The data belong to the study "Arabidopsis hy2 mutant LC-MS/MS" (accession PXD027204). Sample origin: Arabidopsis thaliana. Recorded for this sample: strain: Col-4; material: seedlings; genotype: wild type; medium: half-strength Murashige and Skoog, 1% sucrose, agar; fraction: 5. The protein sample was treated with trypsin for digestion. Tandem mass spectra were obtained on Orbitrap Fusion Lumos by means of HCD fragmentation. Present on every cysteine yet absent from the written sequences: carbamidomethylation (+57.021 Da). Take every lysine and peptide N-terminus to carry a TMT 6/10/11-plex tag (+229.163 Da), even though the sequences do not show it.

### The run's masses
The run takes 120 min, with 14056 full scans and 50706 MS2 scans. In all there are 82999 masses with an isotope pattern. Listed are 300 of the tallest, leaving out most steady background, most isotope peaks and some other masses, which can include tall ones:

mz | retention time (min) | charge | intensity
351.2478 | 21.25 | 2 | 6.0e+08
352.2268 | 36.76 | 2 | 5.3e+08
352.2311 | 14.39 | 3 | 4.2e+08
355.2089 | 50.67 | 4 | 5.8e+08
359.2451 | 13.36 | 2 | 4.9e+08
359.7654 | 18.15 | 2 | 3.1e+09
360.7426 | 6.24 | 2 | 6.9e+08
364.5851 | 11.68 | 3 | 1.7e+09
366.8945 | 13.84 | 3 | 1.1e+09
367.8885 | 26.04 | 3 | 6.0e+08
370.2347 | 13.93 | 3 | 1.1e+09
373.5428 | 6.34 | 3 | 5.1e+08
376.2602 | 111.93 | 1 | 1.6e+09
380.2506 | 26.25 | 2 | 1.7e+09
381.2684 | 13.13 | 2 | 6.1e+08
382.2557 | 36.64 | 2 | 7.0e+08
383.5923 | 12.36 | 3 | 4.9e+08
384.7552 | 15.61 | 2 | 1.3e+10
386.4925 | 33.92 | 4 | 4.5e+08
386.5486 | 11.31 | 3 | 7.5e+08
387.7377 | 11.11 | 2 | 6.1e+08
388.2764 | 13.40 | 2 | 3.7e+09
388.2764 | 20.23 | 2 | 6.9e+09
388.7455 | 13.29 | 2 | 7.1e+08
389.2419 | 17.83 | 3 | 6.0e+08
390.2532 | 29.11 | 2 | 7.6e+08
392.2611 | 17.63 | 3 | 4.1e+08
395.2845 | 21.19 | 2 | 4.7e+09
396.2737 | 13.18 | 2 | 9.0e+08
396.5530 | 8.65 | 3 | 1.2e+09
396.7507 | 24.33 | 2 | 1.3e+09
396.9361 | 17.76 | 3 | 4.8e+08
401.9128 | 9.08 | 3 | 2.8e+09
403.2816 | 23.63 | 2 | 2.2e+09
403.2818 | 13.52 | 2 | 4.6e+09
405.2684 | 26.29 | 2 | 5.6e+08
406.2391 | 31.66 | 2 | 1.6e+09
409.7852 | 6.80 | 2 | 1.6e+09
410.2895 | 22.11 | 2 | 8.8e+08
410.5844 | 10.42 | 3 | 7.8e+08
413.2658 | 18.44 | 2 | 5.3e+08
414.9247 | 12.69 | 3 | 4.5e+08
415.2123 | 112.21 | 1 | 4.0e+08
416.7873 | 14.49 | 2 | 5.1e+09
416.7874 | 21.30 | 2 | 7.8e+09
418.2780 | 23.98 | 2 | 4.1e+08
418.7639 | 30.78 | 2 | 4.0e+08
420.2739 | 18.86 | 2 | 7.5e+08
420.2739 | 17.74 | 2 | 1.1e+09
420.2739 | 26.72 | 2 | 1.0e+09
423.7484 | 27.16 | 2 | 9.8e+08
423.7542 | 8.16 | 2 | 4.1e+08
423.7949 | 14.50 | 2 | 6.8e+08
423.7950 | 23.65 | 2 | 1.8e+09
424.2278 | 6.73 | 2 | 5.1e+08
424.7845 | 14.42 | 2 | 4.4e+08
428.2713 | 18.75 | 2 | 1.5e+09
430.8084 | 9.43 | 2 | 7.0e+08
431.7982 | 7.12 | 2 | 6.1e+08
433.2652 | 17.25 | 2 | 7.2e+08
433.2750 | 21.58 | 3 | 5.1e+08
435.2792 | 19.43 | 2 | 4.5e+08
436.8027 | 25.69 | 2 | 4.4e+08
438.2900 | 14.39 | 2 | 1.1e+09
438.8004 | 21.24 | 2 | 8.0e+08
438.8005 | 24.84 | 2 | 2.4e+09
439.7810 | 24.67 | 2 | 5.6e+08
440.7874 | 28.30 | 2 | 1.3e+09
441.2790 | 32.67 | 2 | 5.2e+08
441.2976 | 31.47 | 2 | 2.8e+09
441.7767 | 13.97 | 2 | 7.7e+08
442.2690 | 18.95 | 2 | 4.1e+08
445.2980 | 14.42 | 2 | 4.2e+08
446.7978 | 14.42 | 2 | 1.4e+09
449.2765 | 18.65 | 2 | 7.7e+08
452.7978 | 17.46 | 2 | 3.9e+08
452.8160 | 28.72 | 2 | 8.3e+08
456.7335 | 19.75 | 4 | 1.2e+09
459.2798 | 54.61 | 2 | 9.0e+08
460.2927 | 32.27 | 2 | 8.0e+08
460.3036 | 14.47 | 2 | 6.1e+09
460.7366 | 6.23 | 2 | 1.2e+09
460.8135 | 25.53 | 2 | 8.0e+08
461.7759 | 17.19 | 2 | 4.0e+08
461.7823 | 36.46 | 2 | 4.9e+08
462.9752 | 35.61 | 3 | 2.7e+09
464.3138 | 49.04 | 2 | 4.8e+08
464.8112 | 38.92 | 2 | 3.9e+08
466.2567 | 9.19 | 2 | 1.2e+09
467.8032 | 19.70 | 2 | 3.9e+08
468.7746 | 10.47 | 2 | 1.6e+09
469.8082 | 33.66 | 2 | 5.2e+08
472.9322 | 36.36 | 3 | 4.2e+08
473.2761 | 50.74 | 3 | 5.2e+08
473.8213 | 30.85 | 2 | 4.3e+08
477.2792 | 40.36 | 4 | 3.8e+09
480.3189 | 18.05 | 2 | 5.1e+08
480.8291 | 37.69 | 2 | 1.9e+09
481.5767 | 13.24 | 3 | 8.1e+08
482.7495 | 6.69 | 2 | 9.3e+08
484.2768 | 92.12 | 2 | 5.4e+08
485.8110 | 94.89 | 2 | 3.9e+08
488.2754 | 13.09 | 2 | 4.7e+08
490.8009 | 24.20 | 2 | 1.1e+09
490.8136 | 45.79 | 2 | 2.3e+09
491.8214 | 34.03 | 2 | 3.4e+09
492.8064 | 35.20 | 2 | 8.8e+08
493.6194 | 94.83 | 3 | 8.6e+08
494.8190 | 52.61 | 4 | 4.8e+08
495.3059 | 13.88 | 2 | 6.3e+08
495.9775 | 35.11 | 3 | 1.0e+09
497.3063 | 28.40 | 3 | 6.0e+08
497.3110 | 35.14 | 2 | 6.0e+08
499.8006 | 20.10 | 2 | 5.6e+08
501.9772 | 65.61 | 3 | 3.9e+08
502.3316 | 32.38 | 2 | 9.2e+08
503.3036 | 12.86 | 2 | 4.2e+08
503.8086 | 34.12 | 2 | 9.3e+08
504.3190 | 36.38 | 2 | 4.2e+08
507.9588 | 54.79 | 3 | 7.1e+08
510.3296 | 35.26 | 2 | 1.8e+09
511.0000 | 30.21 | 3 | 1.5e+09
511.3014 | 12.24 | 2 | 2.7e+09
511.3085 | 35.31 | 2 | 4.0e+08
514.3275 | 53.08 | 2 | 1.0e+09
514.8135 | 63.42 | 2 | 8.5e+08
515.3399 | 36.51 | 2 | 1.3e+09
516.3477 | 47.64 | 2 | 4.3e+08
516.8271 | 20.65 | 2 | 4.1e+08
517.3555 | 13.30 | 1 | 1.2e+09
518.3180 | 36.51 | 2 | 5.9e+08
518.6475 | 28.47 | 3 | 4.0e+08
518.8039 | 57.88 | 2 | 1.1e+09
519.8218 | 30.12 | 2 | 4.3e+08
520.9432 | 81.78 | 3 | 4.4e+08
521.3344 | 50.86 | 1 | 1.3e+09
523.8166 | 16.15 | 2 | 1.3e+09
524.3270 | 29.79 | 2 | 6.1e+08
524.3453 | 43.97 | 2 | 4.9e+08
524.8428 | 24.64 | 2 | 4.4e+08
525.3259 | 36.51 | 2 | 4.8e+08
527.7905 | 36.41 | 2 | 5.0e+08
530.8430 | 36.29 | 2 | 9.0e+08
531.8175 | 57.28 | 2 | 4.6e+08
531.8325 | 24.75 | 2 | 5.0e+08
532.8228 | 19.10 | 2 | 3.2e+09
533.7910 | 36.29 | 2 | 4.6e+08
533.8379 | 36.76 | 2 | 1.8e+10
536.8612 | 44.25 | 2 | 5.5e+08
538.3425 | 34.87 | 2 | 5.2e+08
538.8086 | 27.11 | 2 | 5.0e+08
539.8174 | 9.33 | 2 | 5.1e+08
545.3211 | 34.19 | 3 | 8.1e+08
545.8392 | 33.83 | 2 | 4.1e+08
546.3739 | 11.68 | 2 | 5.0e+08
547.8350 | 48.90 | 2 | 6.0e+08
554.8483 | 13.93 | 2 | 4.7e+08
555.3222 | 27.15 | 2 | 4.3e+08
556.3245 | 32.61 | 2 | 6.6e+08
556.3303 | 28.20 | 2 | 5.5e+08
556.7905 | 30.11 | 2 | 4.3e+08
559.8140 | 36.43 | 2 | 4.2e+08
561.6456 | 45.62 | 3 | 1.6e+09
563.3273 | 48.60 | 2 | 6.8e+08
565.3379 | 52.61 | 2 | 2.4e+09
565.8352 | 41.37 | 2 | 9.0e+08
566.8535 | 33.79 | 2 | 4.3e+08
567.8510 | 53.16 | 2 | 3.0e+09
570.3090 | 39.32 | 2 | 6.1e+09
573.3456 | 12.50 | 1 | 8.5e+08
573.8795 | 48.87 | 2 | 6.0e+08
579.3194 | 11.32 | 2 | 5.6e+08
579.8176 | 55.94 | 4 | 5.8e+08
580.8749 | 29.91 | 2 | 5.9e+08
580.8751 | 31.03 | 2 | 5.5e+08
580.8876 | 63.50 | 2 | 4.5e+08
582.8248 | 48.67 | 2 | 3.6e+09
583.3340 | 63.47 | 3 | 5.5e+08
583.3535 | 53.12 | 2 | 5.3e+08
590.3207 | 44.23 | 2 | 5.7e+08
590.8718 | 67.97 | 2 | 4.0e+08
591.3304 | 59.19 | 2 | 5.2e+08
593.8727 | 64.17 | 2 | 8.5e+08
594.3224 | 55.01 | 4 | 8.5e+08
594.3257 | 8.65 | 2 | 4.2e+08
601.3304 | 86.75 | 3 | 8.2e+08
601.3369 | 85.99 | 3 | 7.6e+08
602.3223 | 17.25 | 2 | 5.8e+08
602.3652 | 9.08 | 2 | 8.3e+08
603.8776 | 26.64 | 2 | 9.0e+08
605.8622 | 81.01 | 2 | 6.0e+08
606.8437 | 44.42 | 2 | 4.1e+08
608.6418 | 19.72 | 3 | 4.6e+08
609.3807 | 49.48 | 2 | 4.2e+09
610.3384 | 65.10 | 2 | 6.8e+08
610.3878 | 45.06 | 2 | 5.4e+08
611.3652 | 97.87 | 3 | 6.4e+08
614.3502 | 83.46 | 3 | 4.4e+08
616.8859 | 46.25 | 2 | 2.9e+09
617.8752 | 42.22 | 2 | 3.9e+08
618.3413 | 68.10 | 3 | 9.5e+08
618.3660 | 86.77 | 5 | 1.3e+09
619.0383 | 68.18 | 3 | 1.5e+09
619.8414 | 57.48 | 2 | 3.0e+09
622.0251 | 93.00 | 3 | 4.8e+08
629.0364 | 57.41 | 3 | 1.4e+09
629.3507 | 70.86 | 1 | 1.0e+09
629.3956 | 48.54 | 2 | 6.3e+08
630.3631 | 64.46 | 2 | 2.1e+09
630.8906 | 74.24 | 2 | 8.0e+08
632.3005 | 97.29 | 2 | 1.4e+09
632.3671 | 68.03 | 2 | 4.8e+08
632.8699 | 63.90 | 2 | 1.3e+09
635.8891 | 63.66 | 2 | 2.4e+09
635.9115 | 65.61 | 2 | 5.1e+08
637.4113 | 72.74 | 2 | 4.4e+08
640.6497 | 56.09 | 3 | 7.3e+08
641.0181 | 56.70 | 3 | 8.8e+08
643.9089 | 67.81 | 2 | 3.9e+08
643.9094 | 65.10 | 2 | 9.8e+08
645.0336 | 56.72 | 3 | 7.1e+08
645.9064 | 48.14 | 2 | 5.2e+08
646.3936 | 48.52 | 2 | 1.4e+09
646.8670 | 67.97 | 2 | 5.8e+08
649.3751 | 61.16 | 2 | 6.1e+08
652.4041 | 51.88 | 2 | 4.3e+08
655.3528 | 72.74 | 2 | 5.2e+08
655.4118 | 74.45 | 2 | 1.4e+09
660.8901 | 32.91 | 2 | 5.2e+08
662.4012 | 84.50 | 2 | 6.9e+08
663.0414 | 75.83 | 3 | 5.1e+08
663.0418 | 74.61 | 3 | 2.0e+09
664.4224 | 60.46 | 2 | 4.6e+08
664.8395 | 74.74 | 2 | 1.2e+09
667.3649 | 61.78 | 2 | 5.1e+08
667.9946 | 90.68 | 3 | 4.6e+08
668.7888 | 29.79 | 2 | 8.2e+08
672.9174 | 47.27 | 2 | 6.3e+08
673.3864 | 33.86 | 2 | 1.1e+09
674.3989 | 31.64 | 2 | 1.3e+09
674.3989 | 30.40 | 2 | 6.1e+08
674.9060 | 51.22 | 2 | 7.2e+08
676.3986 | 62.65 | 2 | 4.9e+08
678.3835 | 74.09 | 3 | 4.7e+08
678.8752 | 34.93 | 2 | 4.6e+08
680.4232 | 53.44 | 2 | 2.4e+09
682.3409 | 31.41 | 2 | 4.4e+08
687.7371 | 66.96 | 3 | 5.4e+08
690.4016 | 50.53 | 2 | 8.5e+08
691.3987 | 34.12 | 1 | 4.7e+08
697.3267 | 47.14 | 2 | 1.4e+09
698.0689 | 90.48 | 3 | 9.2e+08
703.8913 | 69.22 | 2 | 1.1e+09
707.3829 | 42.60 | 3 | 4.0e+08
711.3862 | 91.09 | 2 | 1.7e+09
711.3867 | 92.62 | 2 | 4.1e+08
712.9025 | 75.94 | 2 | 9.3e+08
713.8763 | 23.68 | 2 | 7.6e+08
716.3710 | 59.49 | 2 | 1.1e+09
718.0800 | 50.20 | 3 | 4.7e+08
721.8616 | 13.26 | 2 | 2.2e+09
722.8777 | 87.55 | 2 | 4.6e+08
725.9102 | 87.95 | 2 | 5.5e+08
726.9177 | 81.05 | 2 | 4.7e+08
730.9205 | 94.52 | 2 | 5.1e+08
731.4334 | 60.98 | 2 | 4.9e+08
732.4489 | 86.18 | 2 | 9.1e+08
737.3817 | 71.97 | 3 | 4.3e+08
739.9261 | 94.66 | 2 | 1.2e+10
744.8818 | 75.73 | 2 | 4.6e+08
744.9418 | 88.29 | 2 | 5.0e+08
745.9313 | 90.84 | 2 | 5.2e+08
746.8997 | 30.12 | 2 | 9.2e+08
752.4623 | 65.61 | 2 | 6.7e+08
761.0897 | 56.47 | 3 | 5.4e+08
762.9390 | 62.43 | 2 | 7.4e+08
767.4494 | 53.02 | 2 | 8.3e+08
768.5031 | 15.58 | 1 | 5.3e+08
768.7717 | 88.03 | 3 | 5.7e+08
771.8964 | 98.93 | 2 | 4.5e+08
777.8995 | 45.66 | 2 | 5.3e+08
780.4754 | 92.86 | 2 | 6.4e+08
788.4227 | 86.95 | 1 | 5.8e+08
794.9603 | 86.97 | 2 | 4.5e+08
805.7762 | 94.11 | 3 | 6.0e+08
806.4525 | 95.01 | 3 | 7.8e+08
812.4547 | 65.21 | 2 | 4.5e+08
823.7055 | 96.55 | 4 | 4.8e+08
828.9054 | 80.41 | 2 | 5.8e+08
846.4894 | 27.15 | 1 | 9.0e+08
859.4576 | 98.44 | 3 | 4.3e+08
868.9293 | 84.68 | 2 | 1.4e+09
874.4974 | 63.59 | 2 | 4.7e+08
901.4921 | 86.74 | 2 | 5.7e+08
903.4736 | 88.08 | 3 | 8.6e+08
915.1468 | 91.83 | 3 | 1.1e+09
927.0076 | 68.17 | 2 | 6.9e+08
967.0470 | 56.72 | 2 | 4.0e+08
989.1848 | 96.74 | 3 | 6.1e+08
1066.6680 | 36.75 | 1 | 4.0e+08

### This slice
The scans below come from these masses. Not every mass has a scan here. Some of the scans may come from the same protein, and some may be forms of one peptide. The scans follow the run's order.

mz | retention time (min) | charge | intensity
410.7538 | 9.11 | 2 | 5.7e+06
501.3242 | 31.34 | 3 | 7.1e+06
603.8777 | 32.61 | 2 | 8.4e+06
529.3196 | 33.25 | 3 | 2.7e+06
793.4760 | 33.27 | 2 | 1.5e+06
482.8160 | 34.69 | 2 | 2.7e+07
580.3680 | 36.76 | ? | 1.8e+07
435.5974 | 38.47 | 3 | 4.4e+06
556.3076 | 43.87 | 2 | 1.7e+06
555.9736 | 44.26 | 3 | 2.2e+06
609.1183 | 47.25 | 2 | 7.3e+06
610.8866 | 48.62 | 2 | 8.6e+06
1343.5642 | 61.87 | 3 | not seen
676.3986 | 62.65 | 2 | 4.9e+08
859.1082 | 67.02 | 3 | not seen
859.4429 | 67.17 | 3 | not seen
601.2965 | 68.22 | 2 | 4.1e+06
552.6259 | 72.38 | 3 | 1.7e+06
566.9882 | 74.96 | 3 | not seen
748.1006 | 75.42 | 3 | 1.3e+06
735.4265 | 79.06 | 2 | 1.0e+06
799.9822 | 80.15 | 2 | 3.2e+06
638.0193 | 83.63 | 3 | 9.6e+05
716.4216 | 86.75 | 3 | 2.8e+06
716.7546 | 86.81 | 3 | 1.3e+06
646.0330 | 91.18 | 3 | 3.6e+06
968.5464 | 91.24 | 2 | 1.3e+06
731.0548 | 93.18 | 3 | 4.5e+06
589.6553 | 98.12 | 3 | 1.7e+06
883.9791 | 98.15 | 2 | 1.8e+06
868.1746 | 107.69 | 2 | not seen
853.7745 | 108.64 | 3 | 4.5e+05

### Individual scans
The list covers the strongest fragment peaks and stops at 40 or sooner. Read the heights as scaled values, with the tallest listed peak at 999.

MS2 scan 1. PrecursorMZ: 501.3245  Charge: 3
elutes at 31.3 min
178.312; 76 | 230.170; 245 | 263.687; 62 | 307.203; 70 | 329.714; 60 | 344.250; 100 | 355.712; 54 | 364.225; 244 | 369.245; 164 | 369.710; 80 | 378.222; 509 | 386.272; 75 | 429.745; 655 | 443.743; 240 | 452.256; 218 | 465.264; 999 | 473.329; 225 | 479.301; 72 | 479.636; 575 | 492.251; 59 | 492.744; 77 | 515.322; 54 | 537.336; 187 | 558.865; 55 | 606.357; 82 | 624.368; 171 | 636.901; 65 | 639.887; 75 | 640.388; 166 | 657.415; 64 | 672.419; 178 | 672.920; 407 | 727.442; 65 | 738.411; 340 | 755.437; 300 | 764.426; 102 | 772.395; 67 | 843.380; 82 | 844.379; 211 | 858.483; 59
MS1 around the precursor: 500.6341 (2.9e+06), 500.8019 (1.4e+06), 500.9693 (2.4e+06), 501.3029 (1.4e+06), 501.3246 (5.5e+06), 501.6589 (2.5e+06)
Best hit: EALKEPK
Posterior probability: 0.45
Other contenders: ELAEKPK (confidence 0.15)
The evidence is split between these peptides.
Interpreted peaks, assuming the first: y2 +PK (473.329) | b5(2+) (515.322) | intact tag (230.170)

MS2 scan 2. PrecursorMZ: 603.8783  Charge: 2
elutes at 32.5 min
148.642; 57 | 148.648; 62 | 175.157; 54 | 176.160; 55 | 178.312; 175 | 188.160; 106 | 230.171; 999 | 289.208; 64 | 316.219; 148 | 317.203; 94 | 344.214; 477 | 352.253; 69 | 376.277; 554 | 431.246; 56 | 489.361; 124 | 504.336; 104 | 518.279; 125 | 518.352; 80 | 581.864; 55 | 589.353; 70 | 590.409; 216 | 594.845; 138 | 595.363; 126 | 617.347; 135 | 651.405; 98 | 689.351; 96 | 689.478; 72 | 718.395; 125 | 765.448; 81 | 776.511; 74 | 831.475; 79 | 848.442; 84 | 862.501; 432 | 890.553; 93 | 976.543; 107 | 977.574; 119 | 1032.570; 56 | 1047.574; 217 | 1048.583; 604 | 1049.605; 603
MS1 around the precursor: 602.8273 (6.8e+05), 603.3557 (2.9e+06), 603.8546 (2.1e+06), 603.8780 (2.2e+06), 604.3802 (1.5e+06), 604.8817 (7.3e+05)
Best hit: SNSVTLK
Posterior probability: 0.99
Interpreted peaks: y1 +K (376.277) | y2 +L (489.361) | y3 +T (590.409) | y4 +V (689.478) | y5 +S (776.511) | y6 +N (890.553) | b1 +S (317.203) | b2 +N (431.246) | b3 +S (518.279) | b4 +V (617.347) | b5 +T (718.395) | b6 +L (831.475) | a1 (289.208) | a4 (589.353) | parent-NH3(2+) (595.363) | intact tag (230.171)

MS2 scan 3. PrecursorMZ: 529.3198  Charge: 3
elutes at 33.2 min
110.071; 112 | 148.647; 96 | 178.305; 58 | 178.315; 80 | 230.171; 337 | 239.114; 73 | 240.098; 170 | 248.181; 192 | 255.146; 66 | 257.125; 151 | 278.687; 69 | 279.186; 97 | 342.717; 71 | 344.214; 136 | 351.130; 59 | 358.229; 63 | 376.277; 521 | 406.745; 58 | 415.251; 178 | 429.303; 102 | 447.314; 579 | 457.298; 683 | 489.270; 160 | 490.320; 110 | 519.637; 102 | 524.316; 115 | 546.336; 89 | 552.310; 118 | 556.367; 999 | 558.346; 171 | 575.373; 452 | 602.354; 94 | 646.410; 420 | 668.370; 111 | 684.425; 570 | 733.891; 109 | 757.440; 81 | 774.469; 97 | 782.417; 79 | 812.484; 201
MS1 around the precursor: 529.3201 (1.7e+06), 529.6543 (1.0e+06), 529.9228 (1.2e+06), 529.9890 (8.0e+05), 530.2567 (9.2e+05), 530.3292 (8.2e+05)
Best hit: NLVQQQAQAK
Posterior probability: 0.99
Interpreted peaks: y1 +K (376.277) | y2 +A (447.314) | y3 +Q (575.373) | y4 +A (646.410) | y5 +Q (774.469) | b1 +N (344.214) | b2 +L (457.298) | b3 +V (556.367) | b4 +Q (684.425) | b5 +Q (812.484) | y3-NH3 (558.346) | y5-NH3 (757.440) | a2 (429.303) | int QQ (257.125) | intact tag (230.171)

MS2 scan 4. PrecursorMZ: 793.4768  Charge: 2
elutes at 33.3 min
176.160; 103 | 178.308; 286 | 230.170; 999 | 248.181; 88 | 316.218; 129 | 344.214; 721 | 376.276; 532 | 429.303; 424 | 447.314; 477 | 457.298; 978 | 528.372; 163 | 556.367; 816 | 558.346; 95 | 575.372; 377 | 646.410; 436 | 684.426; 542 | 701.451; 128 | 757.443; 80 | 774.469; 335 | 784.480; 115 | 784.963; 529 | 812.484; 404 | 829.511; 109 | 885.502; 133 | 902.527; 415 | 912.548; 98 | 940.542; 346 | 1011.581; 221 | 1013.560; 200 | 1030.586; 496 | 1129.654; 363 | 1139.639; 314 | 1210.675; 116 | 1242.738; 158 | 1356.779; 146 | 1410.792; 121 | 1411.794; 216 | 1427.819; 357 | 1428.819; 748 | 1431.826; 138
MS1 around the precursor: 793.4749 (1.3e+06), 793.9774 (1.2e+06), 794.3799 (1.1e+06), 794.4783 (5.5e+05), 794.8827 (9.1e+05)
Same neutral mass as scan 3, in a different charge state and at about the same time. Shared peaks include that scan's b3, b4, b5, y1, y2, y3, y4 and y5.
Best hit: NLVQQQAQAK
Posterior probability: 0.99
Interpreted peaks: y1 +K (376.276) | y2 +A (447.314) | y3 +Q (575.372) | y4 +A (646.410) | y5 +Q (774.469) | y6 +Q (902.527) | y7 +Q (1030.586) | y8 +V (1129.654) | y9 +L (1242.738) | b1 +N (344.214) | b2 +L (457.298) | b3 +V (556.367) | b4 +Q (684.426) | b5 +Q (812.484) | b6 +Q (940.542) | b7 +A (1011.581) | b8 +Q (1139.639) | b9 +A (1210.675) | y3-NH3 (558.346) | y5-NH3 (757.443) | y6-NH3 (885.502) | y7-NH3 (1013.560) | a1 (316.218) | a2 (429.303) | a3 (528.372) | a6 (912.548) | parent-NH3(2+) (784.963) | intact tag (230.170)

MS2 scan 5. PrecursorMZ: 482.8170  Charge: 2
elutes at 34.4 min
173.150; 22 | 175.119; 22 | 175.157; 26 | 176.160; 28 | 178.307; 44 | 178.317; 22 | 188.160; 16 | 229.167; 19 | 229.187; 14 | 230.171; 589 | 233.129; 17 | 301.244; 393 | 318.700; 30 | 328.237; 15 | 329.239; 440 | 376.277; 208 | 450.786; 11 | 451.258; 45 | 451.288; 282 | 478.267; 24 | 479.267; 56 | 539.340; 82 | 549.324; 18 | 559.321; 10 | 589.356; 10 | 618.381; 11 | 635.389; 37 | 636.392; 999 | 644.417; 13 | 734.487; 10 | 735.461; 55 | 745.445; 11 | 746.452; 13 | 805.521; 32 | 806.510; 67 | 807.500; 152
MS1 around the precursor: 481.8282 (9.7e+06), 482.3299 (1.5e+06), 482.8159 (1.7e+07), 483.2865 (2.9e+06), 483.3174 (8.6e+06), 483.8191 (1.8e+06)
Best hit: unidentified

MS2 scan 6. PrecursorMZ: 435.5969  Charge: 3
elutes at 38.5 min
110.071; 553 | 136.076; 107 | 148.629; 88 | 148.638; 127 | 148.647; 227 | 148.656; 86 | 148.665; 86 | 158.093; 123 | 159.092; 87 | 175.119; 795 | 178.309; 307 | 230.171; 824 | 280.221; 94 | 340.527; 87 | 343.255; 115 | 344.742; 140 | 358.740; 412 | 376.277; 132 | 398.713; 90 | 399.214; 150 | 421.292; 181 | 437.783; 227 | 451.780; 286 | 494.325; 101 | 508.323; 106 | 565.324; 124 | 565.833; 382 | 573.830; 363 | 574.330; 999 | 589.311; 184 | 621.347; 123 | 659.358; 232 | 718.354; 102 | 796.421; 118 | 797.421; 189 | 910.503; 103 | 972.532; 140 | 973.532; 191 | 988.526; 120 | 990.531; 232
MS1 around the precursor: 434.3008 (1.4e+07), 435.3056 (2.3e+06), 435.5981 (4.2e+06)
Best hit: unassigned

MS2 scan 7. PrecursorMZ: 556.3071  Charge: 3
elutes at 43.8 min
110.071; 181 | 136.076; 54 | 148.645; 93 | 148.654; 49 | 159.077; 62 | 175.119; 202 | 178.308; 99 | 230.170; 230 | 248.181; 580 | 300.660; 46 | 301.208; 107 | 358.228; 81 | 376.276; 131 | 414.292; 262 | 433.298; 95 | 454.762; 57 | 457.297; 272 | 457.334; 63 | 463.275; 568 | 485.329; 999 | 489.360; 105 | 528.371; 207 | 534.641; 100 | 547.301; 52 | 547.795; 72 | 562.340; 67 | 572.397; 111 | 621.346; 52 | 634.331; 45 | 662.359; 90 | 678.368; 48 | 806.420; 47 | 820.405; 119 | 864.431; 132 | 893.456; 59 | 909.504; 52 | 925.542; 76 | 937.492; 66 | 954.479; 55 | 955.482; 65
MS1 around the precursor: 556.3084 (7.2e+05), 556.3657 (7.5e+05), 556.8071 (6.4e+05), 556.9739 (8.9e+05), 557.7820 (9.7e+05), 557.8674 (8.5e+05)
Best hit: LYDANSHM(ox)LK as its M+1 isotope
Posterior probability: 0.70
Interpreted peaks: y1 +K (376.276) | y2 +L (489.360) | b3 +LYD (621.346) | b5 +AN (806.420) | b6 +S (893.456) | y3-CH4SO (572.397) | parent-CH4SO(3+) (534.641) | imm(H) (110.071) | imm(Y) (136.076) | intact tag (230.170)

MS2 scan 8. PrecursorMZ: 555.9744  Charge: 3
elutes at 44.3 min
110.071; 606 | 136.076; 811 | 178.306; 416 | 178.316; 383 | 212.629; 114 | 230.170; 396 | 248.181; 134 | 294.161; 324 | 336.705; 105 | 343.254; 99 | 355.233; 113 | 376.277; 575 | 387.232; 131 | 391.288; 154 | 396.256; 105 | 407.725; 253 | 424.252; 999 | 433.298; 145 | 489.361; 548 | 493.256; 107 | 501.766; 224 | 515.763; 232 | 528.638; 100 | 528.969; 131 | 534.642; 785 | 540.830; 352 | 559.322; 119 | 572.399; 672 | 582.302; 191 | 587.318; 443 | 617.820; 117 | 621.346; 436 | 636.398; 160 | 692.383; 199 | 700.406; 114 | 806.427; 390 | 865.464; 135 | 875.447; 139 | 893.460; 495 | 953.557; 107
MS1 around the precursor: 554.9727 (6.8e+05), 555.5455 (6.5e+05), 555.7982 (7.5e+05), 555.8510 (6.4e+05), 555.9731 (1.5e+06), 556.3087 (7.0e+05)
Best hit: LYDANSHM(ox)LK
Posterior probability: 0.99
Interpreted peaks: y1 +K (376.277) | y2 +L (489.361) | y3 +M(ox) (636.398) | y4(2+) +H (387.232) | b1 +L (343.254) | b3 +YD (621.346) | b4 +A (692.383) | b5 +N (806.427) | b6 +S (893.460) | b7(2+) +H (515.763) | y3-CH4SO (572.399) | y4-CH4SO(2+) (355.233) | b6-H2O (875.447) | a6 (865.464) | parent-CH4SO(3+) (534.642) | imm(H) (110.071) | imm(Y) (136.076) | intact tag (230.170)

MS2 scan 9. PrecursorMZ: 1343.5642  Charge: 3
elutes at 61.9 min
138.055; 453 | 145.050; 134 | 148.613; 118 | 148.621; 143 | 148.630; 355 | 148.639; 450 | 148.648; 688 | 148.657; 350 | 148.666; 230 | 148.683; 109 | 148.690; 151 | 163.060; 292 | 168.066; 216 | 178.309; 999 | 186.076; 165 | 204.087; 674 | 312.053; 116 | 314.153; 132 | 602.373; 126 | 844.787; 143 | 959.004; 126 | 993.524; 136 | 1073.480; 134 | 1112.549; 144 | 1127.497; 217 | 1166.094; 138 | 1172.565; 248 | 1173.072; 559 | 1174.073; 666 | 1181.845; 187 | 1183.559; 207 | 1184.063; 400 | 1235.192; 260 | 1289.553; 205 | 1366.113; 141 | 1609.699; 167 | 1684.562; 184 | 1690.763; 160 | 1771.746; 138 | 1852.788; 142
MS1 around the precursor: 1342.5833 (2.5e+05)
Best hit: unknown

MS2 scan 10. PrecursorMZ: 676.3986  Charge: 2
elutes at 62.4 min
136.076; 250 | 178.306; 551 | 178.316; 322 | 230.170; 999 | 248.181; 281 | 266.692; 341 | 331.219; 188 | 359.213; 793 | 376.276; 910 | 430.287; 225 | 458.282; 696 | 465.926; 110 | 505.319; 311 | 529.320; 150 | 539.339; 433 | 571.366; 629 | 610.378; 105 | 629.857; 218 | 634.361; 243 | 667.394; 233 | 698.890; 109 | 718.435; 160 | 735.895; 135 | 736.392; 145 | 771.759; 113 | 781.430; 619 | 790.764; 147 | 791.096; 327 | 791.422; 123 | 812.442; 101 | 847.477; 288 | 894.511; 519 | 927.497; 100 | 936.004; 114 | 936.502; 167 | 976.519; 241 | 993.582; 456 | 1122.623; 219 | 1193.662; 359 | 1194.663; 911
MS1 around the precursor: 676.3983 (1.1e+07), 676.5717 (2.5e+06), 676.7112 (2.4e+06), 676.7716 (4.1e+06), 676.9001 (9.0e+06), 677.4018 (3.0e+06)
Best hit: unknown

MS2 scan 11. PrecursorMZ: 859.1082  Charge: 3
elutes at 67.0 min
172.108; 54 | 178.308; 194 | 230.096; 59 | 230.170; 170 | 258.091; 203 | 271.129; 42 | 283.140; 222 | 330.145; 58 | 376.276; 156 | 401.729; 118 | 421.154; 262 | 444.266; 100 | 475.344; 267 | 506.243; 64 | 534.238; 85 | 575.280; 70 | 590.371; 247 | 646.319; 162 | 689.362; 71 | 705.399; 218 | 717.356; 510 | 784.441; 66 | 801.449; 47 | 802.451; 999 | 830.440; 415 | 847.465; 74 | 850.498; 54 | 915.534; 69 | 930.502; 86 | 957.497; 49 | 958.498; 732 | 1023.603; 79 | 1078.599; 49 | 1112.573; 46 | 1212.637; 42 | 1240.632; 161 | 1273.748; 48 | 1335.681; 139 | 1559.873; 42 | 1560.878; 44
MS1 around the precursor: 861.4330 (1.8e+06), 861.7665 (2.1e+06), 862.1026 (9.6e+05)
Best hit: ANCAAIQPGQPCYLPN(deam)DVK
Posterior probability: 0.99
Interpreted peaks: y1 +K (376.276) | y2 +V (475.344) | y3 +D (590.371) | y4 +N(deam) (705.399) | y5 +P (802.451) | y5(2+) (401.729) | y6 +L (915.534) | y7 +Y (1078.599) | y9 +PC (1335.681) | b3 +ANC (575.280) | b4 +A (646.319) | b5 +A (717.356) | b6 +I (830.440) | b7 +Q (958.498) | b9 +PG (1112.573) | b10 +Q (1240.632) | y5-H2O (784.441) | a5 (689.362) | a7 (930.502) | a10 (1212.637) | int PC-CO (230.096) | int PC (258.091) | int QPG (283.140) | int PCY (421.154) | int PCYL (534.238) | intact tag (230.170)

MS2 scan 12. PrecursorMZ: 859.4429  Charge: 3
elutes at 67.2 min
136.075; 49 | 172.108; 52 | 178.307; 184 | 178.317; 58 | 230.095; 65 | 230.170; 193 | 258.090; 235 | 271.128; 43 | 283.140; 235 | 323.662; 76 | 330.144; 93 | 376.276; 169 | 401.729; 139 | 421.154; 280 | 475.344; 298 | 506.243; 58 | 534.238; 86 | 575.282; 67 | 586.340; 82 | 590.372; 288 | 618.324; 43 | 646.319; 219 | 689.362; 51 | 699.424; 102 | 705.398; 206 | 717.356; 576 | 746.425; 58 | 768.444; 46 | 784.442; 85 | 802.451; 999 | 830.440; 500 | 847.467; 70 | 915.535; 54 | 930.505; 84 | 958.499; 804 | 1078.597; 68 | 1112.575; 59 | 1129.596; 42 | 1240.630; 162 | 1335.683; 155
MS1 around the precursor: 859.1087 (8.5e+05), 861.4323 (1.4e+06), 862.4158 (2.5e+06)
Best hit: ANCAAIQPGQPCYLPN(deam)DVK as its M+1 isotope
Posterior probability: 0.90
Interpreted peaks: y1 +K (376.276) | y2 +V (475.344) | y3 +D (590.372) | y4 +N(deam) (705.398) | y5 +P (802.451) | y5(2+) (401.729) | y6 +L (915.535) | y7 +Y (1078.597) | y9 +PC (1335.683) | b3 +ANC (575.282) | b4 +A (646.319) | b5 +A (717.356) | b6 +I (830.440) | b7 +Q (958.499) | b9 +PG (1112.575) | b10 +Q (1240.630) | y5-H2O (784.442) | a4 (618.324) | a5 (689.362) | a7 (930.505) | int PC-CO (230.095) | int PC (258.090) | int QPG (283.140) | int PCY (421.154) | int PCYL (534.238) | imm(Y) (136.075) | intact tag (230.170)

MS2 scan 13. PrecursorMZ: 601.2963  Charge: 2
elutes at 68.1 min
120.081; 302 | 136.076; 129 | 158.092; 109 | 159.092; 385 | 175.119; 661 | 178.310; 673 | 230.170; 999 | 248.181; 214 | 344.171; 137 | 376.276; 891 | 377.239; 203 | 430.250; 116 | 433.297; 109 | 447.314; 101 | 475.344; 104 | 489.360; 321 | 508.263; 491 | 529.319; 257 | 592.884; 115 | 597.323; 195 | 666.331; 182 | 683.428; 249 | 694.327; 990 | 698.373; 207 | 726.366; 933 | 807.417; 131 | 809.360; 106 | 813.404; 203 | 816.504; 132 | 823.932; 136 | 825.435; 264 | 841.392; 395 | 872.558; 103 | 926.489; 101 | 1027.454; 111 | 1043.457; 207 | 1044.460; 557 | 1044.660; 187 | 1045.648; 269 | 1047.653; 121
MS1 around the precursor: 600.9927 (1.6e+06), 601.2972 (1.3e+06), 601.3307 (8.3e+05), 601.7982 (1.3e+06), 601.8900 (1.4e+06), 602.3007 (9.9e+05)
Best hit: YDGEFWR
Posterior probability: 0.99
Interpreted peaks: y1 +R (175.119) | y6 (809.360) | b2 +YD (508.263) | b4 +GE (694.327) | b5 +F (841.392) | y1-NH3 (158.092) | y2-NH3 (344.171) | a4 (666.331) | a5 (813.404) | imm(F) (120.081) | imm(Y) (136.076) | imm(W) (159.092) | intact tag (230.170)

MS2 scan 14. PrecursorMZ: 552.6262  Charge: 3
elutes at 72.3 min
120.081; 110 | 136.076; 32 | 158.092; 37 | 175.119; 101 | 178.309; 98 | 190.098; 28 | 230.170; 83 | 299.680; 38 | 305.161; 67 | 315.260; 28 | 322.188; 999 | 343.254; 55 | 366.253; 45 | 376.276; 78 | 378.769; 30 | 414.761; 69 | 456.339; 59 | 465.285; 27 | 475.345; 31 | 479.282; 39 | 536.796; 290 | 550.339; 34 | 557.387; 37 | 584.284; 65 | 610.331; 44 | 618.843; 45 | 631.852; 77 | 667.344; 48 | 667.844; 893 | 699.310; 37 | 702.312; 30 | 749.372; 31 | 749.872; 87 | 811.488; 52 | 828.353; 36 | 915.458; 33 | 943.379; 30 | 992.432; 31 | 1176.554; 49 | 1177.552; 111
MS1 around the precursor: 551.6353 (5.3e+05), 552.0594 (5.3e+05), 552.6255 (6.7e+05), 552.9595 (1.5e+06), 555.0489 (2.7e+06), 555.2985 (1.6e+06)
Best hit: ILTRDEDFDFR
Posterior probability: 0.99
Interpreted peaks: y1 +R (175.119) | y2 +F (322.188) | y4 +FD (584.284) | y5 +D (699.310) | y6 +E (828.353) | y7 +D (943.379) | b1 +I (343.254) | b2 +L (456.339) | b3 +T (557.387) | b5(2+) +RD (414.761) | b6(2+) +E (479.282) | b7(2+) +D (536.796) | b8(2+) +F (610.331) | b9(2+) +D (667.844) | y1-NH3 (158.092) | y2-NH3 (305.161) | b5-NH3 (811.488) | a1 (315.260) | imm(F) (120.081) | intact tag (230.170)

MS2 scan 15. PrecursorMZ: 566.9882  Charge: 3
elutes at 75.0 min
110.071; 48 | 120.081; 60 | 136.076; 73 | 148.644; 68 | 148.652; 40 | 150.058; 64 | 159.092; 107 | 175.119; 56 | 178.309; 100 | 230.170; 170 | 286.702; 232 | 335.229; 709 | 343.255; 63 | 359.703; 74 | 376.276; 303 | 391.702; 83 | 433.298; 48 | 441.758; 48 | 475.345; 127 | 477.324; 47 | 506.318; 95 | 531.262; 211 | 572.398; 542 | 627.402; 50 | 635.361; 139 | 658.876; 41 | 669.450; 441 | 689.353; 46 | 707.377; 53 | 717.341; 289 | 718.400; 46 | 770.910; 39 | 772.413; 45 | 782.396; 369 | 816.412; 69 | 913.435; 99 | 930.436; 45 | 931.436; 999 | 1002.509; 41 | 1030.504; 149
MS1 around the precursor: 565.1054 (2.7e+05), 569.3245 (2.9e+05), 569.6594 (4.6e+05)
Best hit: DGEWVDVPPVK
Posterior probability: 0.99
Interpreted peaks: y1 +K (376.276) | y2 +V (475.345) | y3 +P (572.398) | y3(2+) (286.702) | y4 +P (669.450) | y4(2+) (335.229) | b3 +DGE (531.262) | b4 +W (717.341) | b5 +V (816.412) | b6 +D (931.436) | b7 +V (1030.504) | b6-H2O (913.435) | a7 (1002.509) | imm(W) (159.092) | intact tag (230.170)

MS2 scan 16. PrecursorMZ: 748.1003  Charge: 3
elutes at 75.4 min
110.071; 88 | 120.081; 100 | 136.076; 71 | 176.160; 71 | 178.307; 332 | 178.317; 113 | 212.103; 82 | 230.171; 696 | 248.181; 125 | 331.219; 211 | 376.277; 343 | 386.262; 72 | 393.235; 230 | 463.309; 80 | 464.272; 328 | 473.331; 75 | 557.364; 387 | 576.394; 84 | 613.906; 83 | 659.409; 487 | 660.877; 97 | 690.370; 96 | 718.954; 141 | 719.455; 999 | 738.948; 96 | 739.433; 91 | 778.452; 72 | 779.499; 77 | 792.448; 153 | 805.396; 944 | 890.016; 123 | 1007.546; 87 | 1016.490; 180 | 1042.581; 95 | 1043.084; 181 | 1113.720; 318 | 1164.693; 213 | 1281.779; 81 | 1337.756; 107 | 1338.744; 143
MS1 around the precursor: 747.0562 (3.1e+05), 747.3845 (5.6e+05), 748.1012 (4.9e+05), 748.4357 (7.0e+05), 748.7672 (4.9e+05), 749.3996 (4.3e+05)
Best hit: YAPEDPNLPKPWK
Posterior probability: 0.99
Interpreted peaks: y1 +K (376.277) | y3 +PW (659.409) | y5 +PK (1113.720) | y5(2+) (557.364) | y6(2+) +L (613.906) | y8(2+) +PN (719.455) | y11(2+) +PED (890.016) | b1 +Y (393.235) | b2 +A (464.272) | b4 +PE (690.370) | b5 +D (805.396) | b7 +PN (1016.490) | b10(2+) +LPK (792.448) | int PN (212.103) | int PNLPK (779.499) | imm(Y) (136.076) | intact tag (230.171)

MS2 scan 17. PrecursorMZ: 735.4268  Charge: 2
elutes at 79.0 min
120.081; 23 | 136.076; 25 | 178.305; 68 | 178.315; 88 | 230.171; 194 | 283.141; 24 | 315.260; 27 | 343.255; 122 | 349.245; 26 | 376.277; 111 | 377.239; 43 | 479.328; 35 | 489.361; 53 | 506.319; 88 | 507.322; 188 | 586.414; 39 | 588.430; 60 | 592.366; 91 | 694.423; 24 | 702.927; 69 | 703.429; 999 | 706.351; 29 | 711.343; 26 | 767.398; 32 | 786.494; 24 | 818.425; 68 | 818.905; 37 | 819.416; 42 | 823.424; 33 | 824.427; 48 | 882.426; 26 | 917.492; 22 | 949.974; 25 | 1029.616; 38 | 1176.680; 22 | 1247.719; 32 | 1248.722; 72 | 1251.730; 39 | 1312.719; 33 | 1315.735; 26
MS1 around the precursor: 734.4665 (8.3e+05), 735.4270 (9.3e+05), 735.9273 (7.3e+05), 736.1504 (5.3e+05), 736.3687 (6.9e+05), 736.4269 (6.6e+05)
Best hit: FGSVM(ox)DVLK
Posterior probability: 0.90
Interpreted peaks: y1 +K (376.277) | y2 +L (489.361) | y3 +V (588.430) | b1 +F (377.239) | b5 (767.398) | b6 +D (882.426) | y5-CH4SO (786.494) | y8-CH4SO (1029.616) | b6-CH4SO (818.425) | b7-CH4SO (917.492) | a1 (349.245) | parent-CH4SO(2+) (703.429) | imm(F) (120.081) | intact tag (230.171)

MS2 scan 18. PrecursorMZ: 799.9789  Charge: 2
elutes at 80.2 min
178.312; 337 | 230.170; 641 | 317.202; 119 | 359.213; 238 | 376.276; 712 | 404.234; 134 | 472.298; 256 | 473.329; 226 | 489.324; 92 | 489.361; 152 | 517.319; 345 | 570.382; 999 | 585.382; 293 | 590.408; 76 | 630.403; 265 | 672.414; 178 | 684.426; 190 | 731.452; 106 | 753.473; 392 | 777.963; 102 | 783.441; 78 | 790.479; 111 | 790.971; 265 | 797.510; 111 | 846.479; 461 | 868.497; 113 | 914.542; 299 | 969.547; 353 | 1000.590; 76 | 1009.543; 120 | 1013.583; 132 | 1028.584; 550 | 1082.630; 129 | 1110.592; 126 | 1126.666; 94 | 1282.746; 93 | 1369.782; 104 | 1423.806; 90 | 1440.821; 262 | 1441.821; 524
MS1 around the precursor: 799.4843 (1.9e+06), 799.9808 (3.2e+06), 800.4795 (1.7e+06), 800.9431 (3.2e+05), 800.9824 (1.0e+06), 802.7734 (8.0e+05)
Best hit: SSLITDYTLK
Posterior probability: 0.99
Interpreted peaks: y1 +K (376.276) | y2 +L (489.361) | y3 +T (590.408) | y4 +Y (753.473) | y5 +D (868.497) | y6 +T (969.547) | y7 +I (1082.630) | y9 +SL (1282.746) | b1 +S (317.202) | b2 +S (404.234) | b3 +L (517.319) | b4 +I (630.403) | b5 +T (731.452) | b6 +D (846.479) | b7 +Y (1009.543) | b8 +T (1110.592) | a3 (489.324) | parent-H2O(2+) (790.971) | intact tag (230.170)
Apparently also in the isolation window: ELLSELNPPK (2+, m/z 799.48): b2 (472.298) | y2 (473.329) | y3 (570.382) | b3 (585.382) | b4 (672.414) | y4 (684.426) | y5 (797.510) | b6 (914.542) | y7 (1013.583) | b7 (1028.584) | y8 (1126.666)

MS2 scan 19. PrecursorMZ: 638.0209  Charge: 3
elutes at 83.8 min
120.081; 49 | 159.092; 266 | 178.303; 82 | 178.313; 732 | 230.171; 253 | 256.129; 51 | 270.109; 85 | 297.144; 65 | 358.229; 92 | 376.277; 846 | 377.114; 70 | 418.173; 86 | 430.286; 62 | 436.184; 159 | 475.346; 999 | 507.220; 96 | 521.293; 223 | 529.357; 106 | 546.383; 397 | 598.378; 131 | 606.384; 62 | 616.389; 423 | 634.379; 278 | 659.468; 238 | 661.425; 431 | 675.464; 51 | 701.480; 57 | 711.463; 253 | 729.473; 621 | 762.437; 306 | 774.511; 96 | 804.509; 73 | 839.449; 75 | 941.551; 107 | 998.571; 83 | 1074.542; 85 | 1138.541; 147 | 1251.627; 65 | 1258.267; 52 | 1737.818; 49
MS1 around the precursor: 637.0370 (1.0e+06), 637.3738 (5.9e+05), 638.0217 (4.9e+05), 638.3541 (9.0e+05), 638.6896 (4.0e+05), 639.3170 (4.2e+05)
Best hit: QYLQM(ox)NDLWVK
Posterior probability: 0.98
Interpreted peaks: y1 +K (376.277) | y2 +V (475.346) | y3 +W (661.425) | y4 +L (774.511) | b1 +Q (358.229) | b2 +Y (521.293) | b3 +L (634.379) | b4 +Q (762.437) | b7 +M(ox)ND (1138.541) | b8 +L (1251.627) | b7-CH4SO (1074.542) | a3 (606.384) | int M(ox)ND (377.114) | imm(W) (159.092) | intact tag (230.171)

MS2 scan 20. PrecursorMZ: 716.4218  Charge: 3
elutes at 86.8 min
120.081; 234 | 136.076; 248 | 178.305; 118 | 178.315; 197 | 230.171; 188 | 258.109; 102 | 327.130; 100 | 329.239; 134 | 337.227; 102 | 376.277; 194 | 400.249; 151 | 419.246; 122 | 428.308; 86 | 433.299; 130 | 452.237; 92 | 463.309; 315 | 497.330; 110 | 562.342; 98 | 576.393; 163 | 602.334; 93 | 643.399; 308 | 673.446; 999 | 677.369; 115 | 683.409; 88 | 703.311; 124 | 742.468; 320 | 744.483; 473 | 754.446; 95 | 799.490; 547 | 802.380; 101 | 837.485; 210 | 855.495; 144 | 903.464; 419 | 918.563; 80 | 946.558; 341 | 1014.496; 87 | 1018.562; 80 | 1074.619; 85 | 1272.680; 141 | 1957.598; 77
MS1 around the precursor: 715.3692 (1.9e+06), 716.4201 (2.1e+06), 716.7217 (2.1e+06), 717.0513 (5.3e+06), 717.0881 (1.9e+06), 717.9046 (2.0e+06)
Best hit: VVSQVGFQESIAPLSK
Posterior probability: 0.99
Interpreted peaks: y1 +K (376.277) | y2 +S (463.309) | y3 +L (576.393) | y4 +P (673.446) | y4(2+) (337.227) | y5 +A (744.483) | b1 +V (329.239) | b2 +V (428.308) | b4 +SQ (643.399) | b5 +V (742.468) | b6 +G (799.490) | b7 +F (946.558) | b8 +Q (1074.619) | b3-H2O (497.330) | b10-H2O (1272.680) | a7 (918.563) | int QE (258.109) | imm(F) (120.081) | intact tag (230.171)
Apparently also in the isolation window: VPAWATYVQPEDEGK (3+, m/z 716.72): y2 (433.299) | y3 (562.342) | y4 (677.369) | b4 (683.409) | b5 (754.446) | b6 (855.495) | y6 (903.464) | b7 (1018.562)

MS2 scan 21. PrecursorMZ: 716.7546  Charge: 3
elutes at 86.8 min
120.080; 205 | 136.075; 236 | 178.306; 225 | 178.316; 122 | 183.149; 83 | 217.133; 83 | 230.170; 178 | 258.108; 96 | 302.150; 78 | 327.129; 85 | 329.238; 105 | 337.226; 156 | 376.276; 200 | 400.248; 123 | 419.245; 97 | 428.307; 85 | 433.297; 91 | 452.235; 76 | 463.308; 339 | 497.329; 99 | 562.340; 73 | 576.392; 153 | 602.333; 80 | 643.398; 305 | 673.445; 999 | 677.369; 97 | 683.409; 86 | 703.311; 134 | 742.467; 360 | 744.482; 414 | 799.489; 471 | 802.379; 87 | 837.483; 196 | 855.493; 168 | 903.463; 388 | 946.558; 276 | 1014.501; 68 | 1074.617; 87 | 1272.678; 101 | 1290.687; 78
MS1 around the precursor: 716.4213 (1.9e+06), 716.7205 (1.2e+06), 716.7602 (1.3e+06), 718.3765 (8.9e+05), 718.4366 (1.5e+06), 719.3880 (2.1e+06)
Best hit: VVSQVGFQESIAPLSK as its M+1 isotope
Posterior probability: 0.99
Interpreted peaks: y1 +K (376.276) | y2 +S (463.308) | y3 +L (576.392) | y4 +P (673.445) | y4(2+) (337.226) | y5 +A (744.482) | b1 +V (329.238) | b2 +V (428.307) | b4 +SQ (643.398) | b5 +V (742.467) | b6 +G (799.489) | b7 +F (946.558) | b8 +Q (1074.617) | b10 +ES (1290.687) | b3-H2O (497.329) | b10-H2O (1272.678) | int QE (258.108) | imm(F) (120.080) | intact tag (230.170)

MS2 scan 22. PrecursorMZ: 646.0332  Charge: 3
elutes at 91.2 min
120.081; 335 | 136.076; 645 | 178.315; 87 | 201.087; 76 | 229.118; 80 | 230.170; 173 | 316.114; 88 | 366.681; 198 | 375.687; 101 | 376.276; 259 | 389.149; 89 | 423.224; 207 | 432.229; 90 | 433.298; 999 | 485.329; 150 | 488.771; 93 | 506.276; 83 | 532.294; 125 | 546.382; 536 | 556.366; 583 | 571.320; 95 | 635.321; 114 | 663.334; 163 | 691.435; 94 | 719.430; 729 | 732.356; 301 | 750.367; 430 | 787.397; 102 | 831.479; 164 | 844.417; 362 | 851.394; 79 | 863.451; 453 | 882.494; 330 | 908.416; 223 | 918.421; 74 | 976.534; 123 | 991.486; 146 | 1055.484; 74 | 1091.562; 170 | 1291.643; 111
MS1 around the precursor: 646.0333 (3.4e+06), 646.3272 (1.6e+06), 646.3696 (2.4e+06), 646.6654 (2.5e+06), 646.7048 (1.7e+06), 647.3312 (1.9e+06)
Best hit: STNMSILDAEVLGK
Posterior probability: 0.99
Interpreted peaks: y1 +K (376.276) | y2 +G (433.298) | y3 +L (546.382) | b3 +STN (532.294) | b4 +M (663.334) | b5 +S (750.367) | b6 +I (863.451) | b7 +L (976.534) | b8 +D (1091.562) | b10 +AE (1291.643) | b5-H2O (732.356) | int DAE (316.114) | intact tag (230.170)
Apparently also in the isolation window: ALAAYYFGSEEAM(ox)IR (3+, m/z 646.33): b3 (485.329) | y4 (506.276) | b4 (556.366) | y5 (635.321) | b5 (719.430) | y7 (851.394) | b6 (882.494) | y8 (908.416) | y9 (1055.484)

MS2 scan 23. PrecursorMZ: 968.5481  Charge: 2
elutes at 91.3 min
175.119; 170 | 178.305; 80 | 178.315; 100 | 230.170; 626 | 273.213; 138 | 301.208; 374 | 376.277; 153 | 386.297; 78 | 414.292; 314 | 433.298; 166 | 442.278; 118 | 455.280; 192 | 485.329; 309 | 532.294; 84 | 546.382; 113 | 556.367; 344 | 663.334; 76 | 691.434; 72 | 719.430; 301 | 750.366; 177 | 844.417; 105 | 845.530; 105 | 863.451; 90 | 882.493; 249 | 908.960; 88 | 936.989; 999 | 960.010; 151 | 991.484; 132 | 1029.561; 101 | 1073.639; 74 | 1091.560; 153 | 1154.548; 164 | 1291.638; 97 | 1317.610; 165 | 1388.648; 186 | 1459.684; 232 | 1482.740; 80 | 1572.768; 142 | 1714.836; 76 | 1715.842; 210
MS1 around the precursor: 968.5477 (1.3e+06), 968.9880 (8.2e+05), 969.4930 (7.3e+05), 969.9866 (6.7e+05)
Same neutral mass as scan 22, in a different charge state and at about the same time. Shared peaks include that scan's b4, b5, b6, b8, b10, y1, y2 and y3.
Best hit: STNMSILDAEVLGK
Posterior probability: 0.99
Interpreted peaks: y1 +K (376.277) | y2 +G (433.298) | y3 +L (546.382) | y6 +AEV (845.530) | y8 +LD (1073.639) | b3 +STN (532.294) | b4 +M (663.334) | b5 +S (750.366) | b6 +I (863.451) | b8 +LD (1091.560) | b10 +AE (1291.638) | intact tag (230.170)

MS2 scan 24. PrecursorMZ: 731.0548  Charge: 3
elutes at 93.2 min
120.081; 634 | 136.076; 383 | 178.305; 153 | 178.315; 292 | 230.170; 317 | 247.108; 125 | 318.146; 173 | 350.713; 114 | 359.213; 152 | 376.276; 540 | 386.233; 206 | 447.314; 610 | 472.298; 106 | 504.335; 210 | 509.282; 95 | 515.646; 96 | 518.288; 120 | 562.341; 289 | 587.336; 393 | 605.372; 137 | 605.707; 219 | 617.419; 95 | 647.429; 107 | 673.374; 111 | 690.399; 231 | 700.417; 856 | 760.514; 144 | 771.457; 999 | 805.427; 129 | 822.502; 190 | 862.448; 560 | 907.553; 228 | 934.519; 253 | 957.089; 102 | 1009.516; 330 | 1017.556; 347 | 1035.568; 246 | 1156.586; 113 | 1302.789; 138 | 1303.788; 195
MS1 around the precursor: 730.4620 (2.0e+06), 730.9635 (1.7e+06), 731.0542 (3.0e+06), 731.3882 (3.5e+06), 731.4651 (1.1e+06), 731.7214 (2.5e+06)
Best hit: AGATGLAYTFFGDQDAK
Posterior probability: 0.99
Interpreted peaks: y1 +K (376.276) | y2 +A (447.314) | y3 +D (562.341) | y4 +Q (690.399) | y5 +D (805.427) | y6 +G (862.448) | y7 +F (1009.516) | y8 +F (1156.586) | b5 (587.336) | b6 +L (700.417) | b7 +A (771.457) | b8 +Y (934.519) | b9 +T (1035.568) | y4-NH3 (673.374) | b9-H2O (1017.556) | imm(F) (120.081) | imm(Y) (136.076) | intact tag (230.170)

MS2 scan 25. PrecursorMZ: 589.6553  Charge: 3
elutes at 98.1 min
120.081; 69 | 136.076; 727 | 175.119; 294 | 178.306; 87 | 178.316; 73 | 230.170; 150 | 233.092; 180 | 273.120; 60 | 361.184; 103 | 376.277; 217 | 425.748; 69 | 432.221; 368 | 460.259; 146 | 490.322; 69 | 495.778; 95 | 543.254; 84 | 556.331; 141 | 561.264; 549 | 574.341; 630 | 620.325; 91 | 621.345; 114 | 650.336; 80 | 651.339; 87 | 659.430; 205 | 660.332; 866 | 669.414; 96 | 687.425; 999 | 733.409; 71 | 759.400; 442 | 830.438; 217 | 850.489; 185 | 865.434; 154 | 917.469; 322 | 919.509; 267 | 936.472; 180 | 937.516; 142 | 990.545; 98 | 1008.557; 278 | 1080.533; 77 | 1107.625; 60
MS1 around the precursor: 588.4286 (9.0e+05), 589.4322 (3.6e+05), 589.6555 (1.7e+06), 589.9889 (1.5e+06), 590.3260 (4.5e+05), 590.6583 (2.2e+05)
Best hit: IGSSIYSAVVEAADR
Posterior probability: 0.99
Interpreted peaks: y1 +R (175.119) | y3 +AD (361.184) | y4 +A (432.221) | y5 +E (561.264) | y6 +V (660.332) | y7 +V (759.400) | y8 +A (830.438) | y9 +S (917.469) | y10 +Y (1080.533) | b4 (574.341) | b5 +I (687.425) | b6 +Y (850.489) | b7 +S (937.516) | b8 +A (1008.557) | b9 +V (1107.625) | y2-NH3 (273.120) | y5-H2O (543.254) | b4-H2O (556.331) | b5-H2O (669.414) | b7-H2O (919.509) | b8-H2O (990.545) | a5 (659.430) | imm(Y) (136.076) | intact tag (230.170)

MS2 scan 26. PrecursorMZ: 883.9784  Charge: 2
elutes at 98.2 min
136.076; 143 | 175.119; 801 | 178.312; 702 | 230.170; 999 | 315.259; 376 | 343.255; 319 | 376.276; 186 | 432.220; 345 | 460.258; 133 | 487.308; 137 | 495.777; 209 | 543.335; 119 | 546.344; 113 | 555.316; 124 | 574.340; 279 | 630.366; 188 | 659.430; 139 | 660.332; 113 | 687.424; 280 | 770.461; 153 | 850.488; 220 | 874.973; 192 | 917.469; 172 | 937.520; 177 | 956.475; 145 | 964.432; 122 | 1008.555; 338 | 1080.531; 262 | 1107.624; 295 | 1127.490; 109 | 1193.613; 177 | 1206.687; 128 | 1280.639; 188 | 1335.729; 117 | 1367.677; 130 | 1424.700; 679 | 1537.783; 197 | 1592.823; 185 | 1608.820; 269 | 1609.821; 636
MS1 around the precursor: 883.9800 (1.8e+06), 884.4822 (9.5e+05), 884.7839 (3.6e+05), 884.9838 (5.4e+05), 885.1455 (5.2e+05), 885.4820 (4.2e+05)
Same neutral mass as scan 25, at another charge and at about the same time. The peaks in common include that scan's b7, b8, b9, y1, y4, y6, y9 and y10.
Best hit: IGSSIYSAVVEAADR
Posterior probability: 0.99
Interpreted peaks: y1 +R (175.119) | y4 +AAD (432.220) | y6 +VE (660.332) | y9 +SAV (917.469) | y10 +Y (1080.531) | y11 +I (1193.613) | y12 +S (1280.639) | y13 +S (1367.677) | y14 +G (1424.700) | b1 +I (343.255) | b3 +GS (487.308) | b4 +S (574.340) | b5 +I (687.424) | b6 +Y (850.488) | b7 +S (937.520) | b8 +A (1008.555) | b9 +V (1107.624) | b10 +V (1206.687) | b11 +E (1335.729) | b14 +AAD (1592.823) | a1 (315.259) | a4 (546.344) | a5 (659.430) | parent-H2O(2+) (874.973) | imm(Y) (136.076) | intact tag (230.170)

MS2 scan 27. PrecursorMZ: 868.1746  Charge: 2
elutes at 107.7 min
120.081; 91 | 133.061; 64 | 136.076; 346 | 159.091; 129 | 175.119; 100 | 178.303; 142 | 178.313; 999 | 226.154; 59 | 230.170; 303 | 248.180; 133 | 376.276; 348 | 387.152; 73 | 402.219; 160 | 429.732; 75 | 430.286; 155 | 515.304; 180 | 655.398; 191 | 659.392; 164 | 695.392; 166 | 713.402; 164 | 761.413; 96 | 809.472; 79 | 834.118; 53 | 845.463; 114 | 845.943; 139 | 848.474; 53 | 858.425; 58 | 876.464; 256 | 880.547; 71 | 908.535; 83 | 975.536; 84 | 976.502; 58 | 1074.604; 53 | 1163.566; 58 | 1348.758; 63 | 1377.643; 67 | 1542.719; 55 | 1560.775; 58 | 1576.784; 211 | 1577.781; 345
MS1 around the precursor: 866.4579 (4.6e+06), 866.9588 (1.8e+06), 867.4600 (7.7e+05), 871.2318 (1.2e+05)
Best hit: unassigned

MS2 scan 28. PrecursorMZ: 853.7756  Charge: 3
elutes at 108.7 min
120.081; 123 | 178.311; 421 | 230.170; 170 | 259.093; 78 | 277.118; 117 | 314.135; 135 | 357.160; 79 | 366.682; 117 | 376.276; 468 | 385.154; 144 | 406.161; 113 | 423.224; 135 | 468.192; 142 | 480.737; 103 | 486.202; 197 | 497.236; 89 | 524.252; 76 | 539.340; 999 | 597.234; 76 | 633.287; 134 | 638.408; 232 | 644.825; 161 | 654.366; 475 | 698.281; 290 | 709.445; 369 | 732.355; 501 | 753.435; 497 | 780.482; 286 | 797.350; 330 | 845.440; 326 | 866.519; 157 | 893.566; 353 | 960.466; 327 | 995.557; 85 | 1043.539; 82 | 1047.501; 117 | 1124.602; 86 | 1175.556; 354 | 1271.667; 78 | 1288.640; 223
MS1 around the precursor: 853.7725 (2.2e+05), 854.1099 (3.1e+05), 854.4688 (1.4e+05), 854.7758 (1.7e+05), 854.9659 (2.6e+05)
Best hit: QDCVLDSQLFEEIVDYK
Posterior probability: 0.99
Interpreted peaks: y1 +K (376.276) | y2 +Y (539.340) | y3 +D (654.366) | y4 +V (753.435) | y5 +I (866.519) | y6 +E (995.557) | y7 +E (1124.602) | y8 +F (1271.667) | b3 +QDC (633.287) | b4 +V (732.355) | b5 +L (845.440) | b6 +D (960.466) | b7 +S (1047.501) | b8 +Q (1175.556) | b9 +L (1288.640) | int EE (259.093) | int FE (277.118) | int FEE (406.161) | imm(F) (120.081) | intact tag (230.170)

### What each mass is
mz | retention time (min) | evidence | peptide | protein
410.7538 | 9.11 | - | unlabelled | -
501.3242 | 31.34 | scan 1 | EALKEPK (only a guess) | UBA1A, if the peptide is right
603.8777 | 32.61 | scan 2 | SNSVTLK | At5g11330 (Q9LFM4)
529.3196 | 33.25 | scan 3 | NLVQQQAQAK | hypothetical protein (A0A7G2E9Y2)
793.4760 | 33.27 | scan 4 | NLVQQQAQAK | hypothetical protein (A0A7G2E9Y2)
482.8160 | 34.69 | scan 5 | unlabelled | -
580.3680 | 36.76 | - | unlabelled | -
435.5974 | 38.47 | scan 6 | unlabelled | -
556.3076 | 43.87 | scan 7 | LYDANSHM(ox)LK as its M+1 isotope (uncertain) | At3g13560, if the peptide is right
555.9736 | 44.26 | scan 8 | LYDANSHM(ox)LK | At3g13560
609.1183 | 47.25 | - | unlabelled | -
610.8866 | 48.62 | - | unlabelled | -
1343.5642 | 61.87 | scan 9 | unlabelled | -
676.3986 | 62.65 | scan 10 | unlabelled | -
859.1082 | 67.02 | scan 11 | ANCAAIQPGQPCYLPN(deam)DVK | At3g13560
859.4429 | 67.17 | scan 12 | ANCAAIQPGQPCYLPN(deam)DVK as its M+1 isotope | At3g13560
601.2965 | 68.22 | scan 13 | YDGEFWR | TS2
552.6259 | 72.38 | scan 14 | ILTRDEDFDFR | At5g11330 (Q9LFM4)
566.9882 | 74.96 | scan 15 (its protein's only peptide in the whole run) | DGEWVDVPPVK | ACO4 (rests on one peptide)
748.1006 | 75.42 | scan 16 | YAPEDPNLPKPWK | RH46
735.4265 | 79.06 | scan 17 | FGSVM(ox)DVLK | TS2
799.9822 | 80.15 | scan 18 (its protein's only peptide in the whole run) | SSLITDYTLK | ABCG35 (rests on one peptide)
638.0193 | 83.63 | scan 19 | QYLQM(ox)NDLWVK | TS2
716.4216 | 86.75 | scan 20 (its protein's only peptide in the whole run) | VVSQVGFQESIAPLSK | NUDT15 (rests on one peptide)
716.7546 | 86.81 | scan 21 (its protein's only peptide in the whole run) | VVSQVGFQESIAPLSK as its M+1 isotope | NUDT15 (rests on one peptide)
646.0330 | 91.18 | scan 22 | STNMSILDAEVLGK | At5g11330 (Q9LFM4)
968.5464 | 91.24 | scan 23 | STNMSILDAEVLGK | At5g11330 (Q9LFM4)
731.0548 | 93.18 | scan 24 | AGATGLAYTFFGDQDAK | RH46
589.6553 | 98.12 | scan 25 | IGSSIYSAVVEAADR | UBA1A
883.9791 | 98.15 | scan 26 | IGSSIYSAVVEAADR | UBA1A
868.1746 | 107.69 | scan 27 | unlabelled | -
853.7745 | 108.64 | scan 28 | QDCVLDSQLFEEIVDYK | hypothetical protein (A0A7G2E9Y2)

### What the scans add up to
- Scans 2, 14, 22 and 23: 3 peptides of At5g11330 (At5g11330, Q9LFM4). These scans cover residues 94-104, 254-260 and 327-340 of its 408 residues.
- Scans 3, 4 and 28: 2 peptides of hypothetical protein (AT9943_LOCUS7035, A0A7G2E9Y2). These scans cover residues 228-237 and 690-706 of its 927 residues.
- Scans 8, 11 and 12: 2 peptides of Glucan endo-1,3-beta-glucosidase 4 (At3g13560, Q94CD8). These scans cover residues 57-66 and 387-405 of its 505 residues. Scan 7 may belong here too.
- Scans 13, 17 and 19: 3 peptides of Threonine synthase 2, chloroplastic (TS2, Q9SSP5). These scans cover residues 114-120, 173-183 and 500-508 of its 516 residues.
- Scans 16 and 24: 2 peptides of DEAD-box ATP-dependent RNA helicase 46 (RH46, Q9LYJ9). These scans cover residues 10-22 and 499-515 of its 645 residues.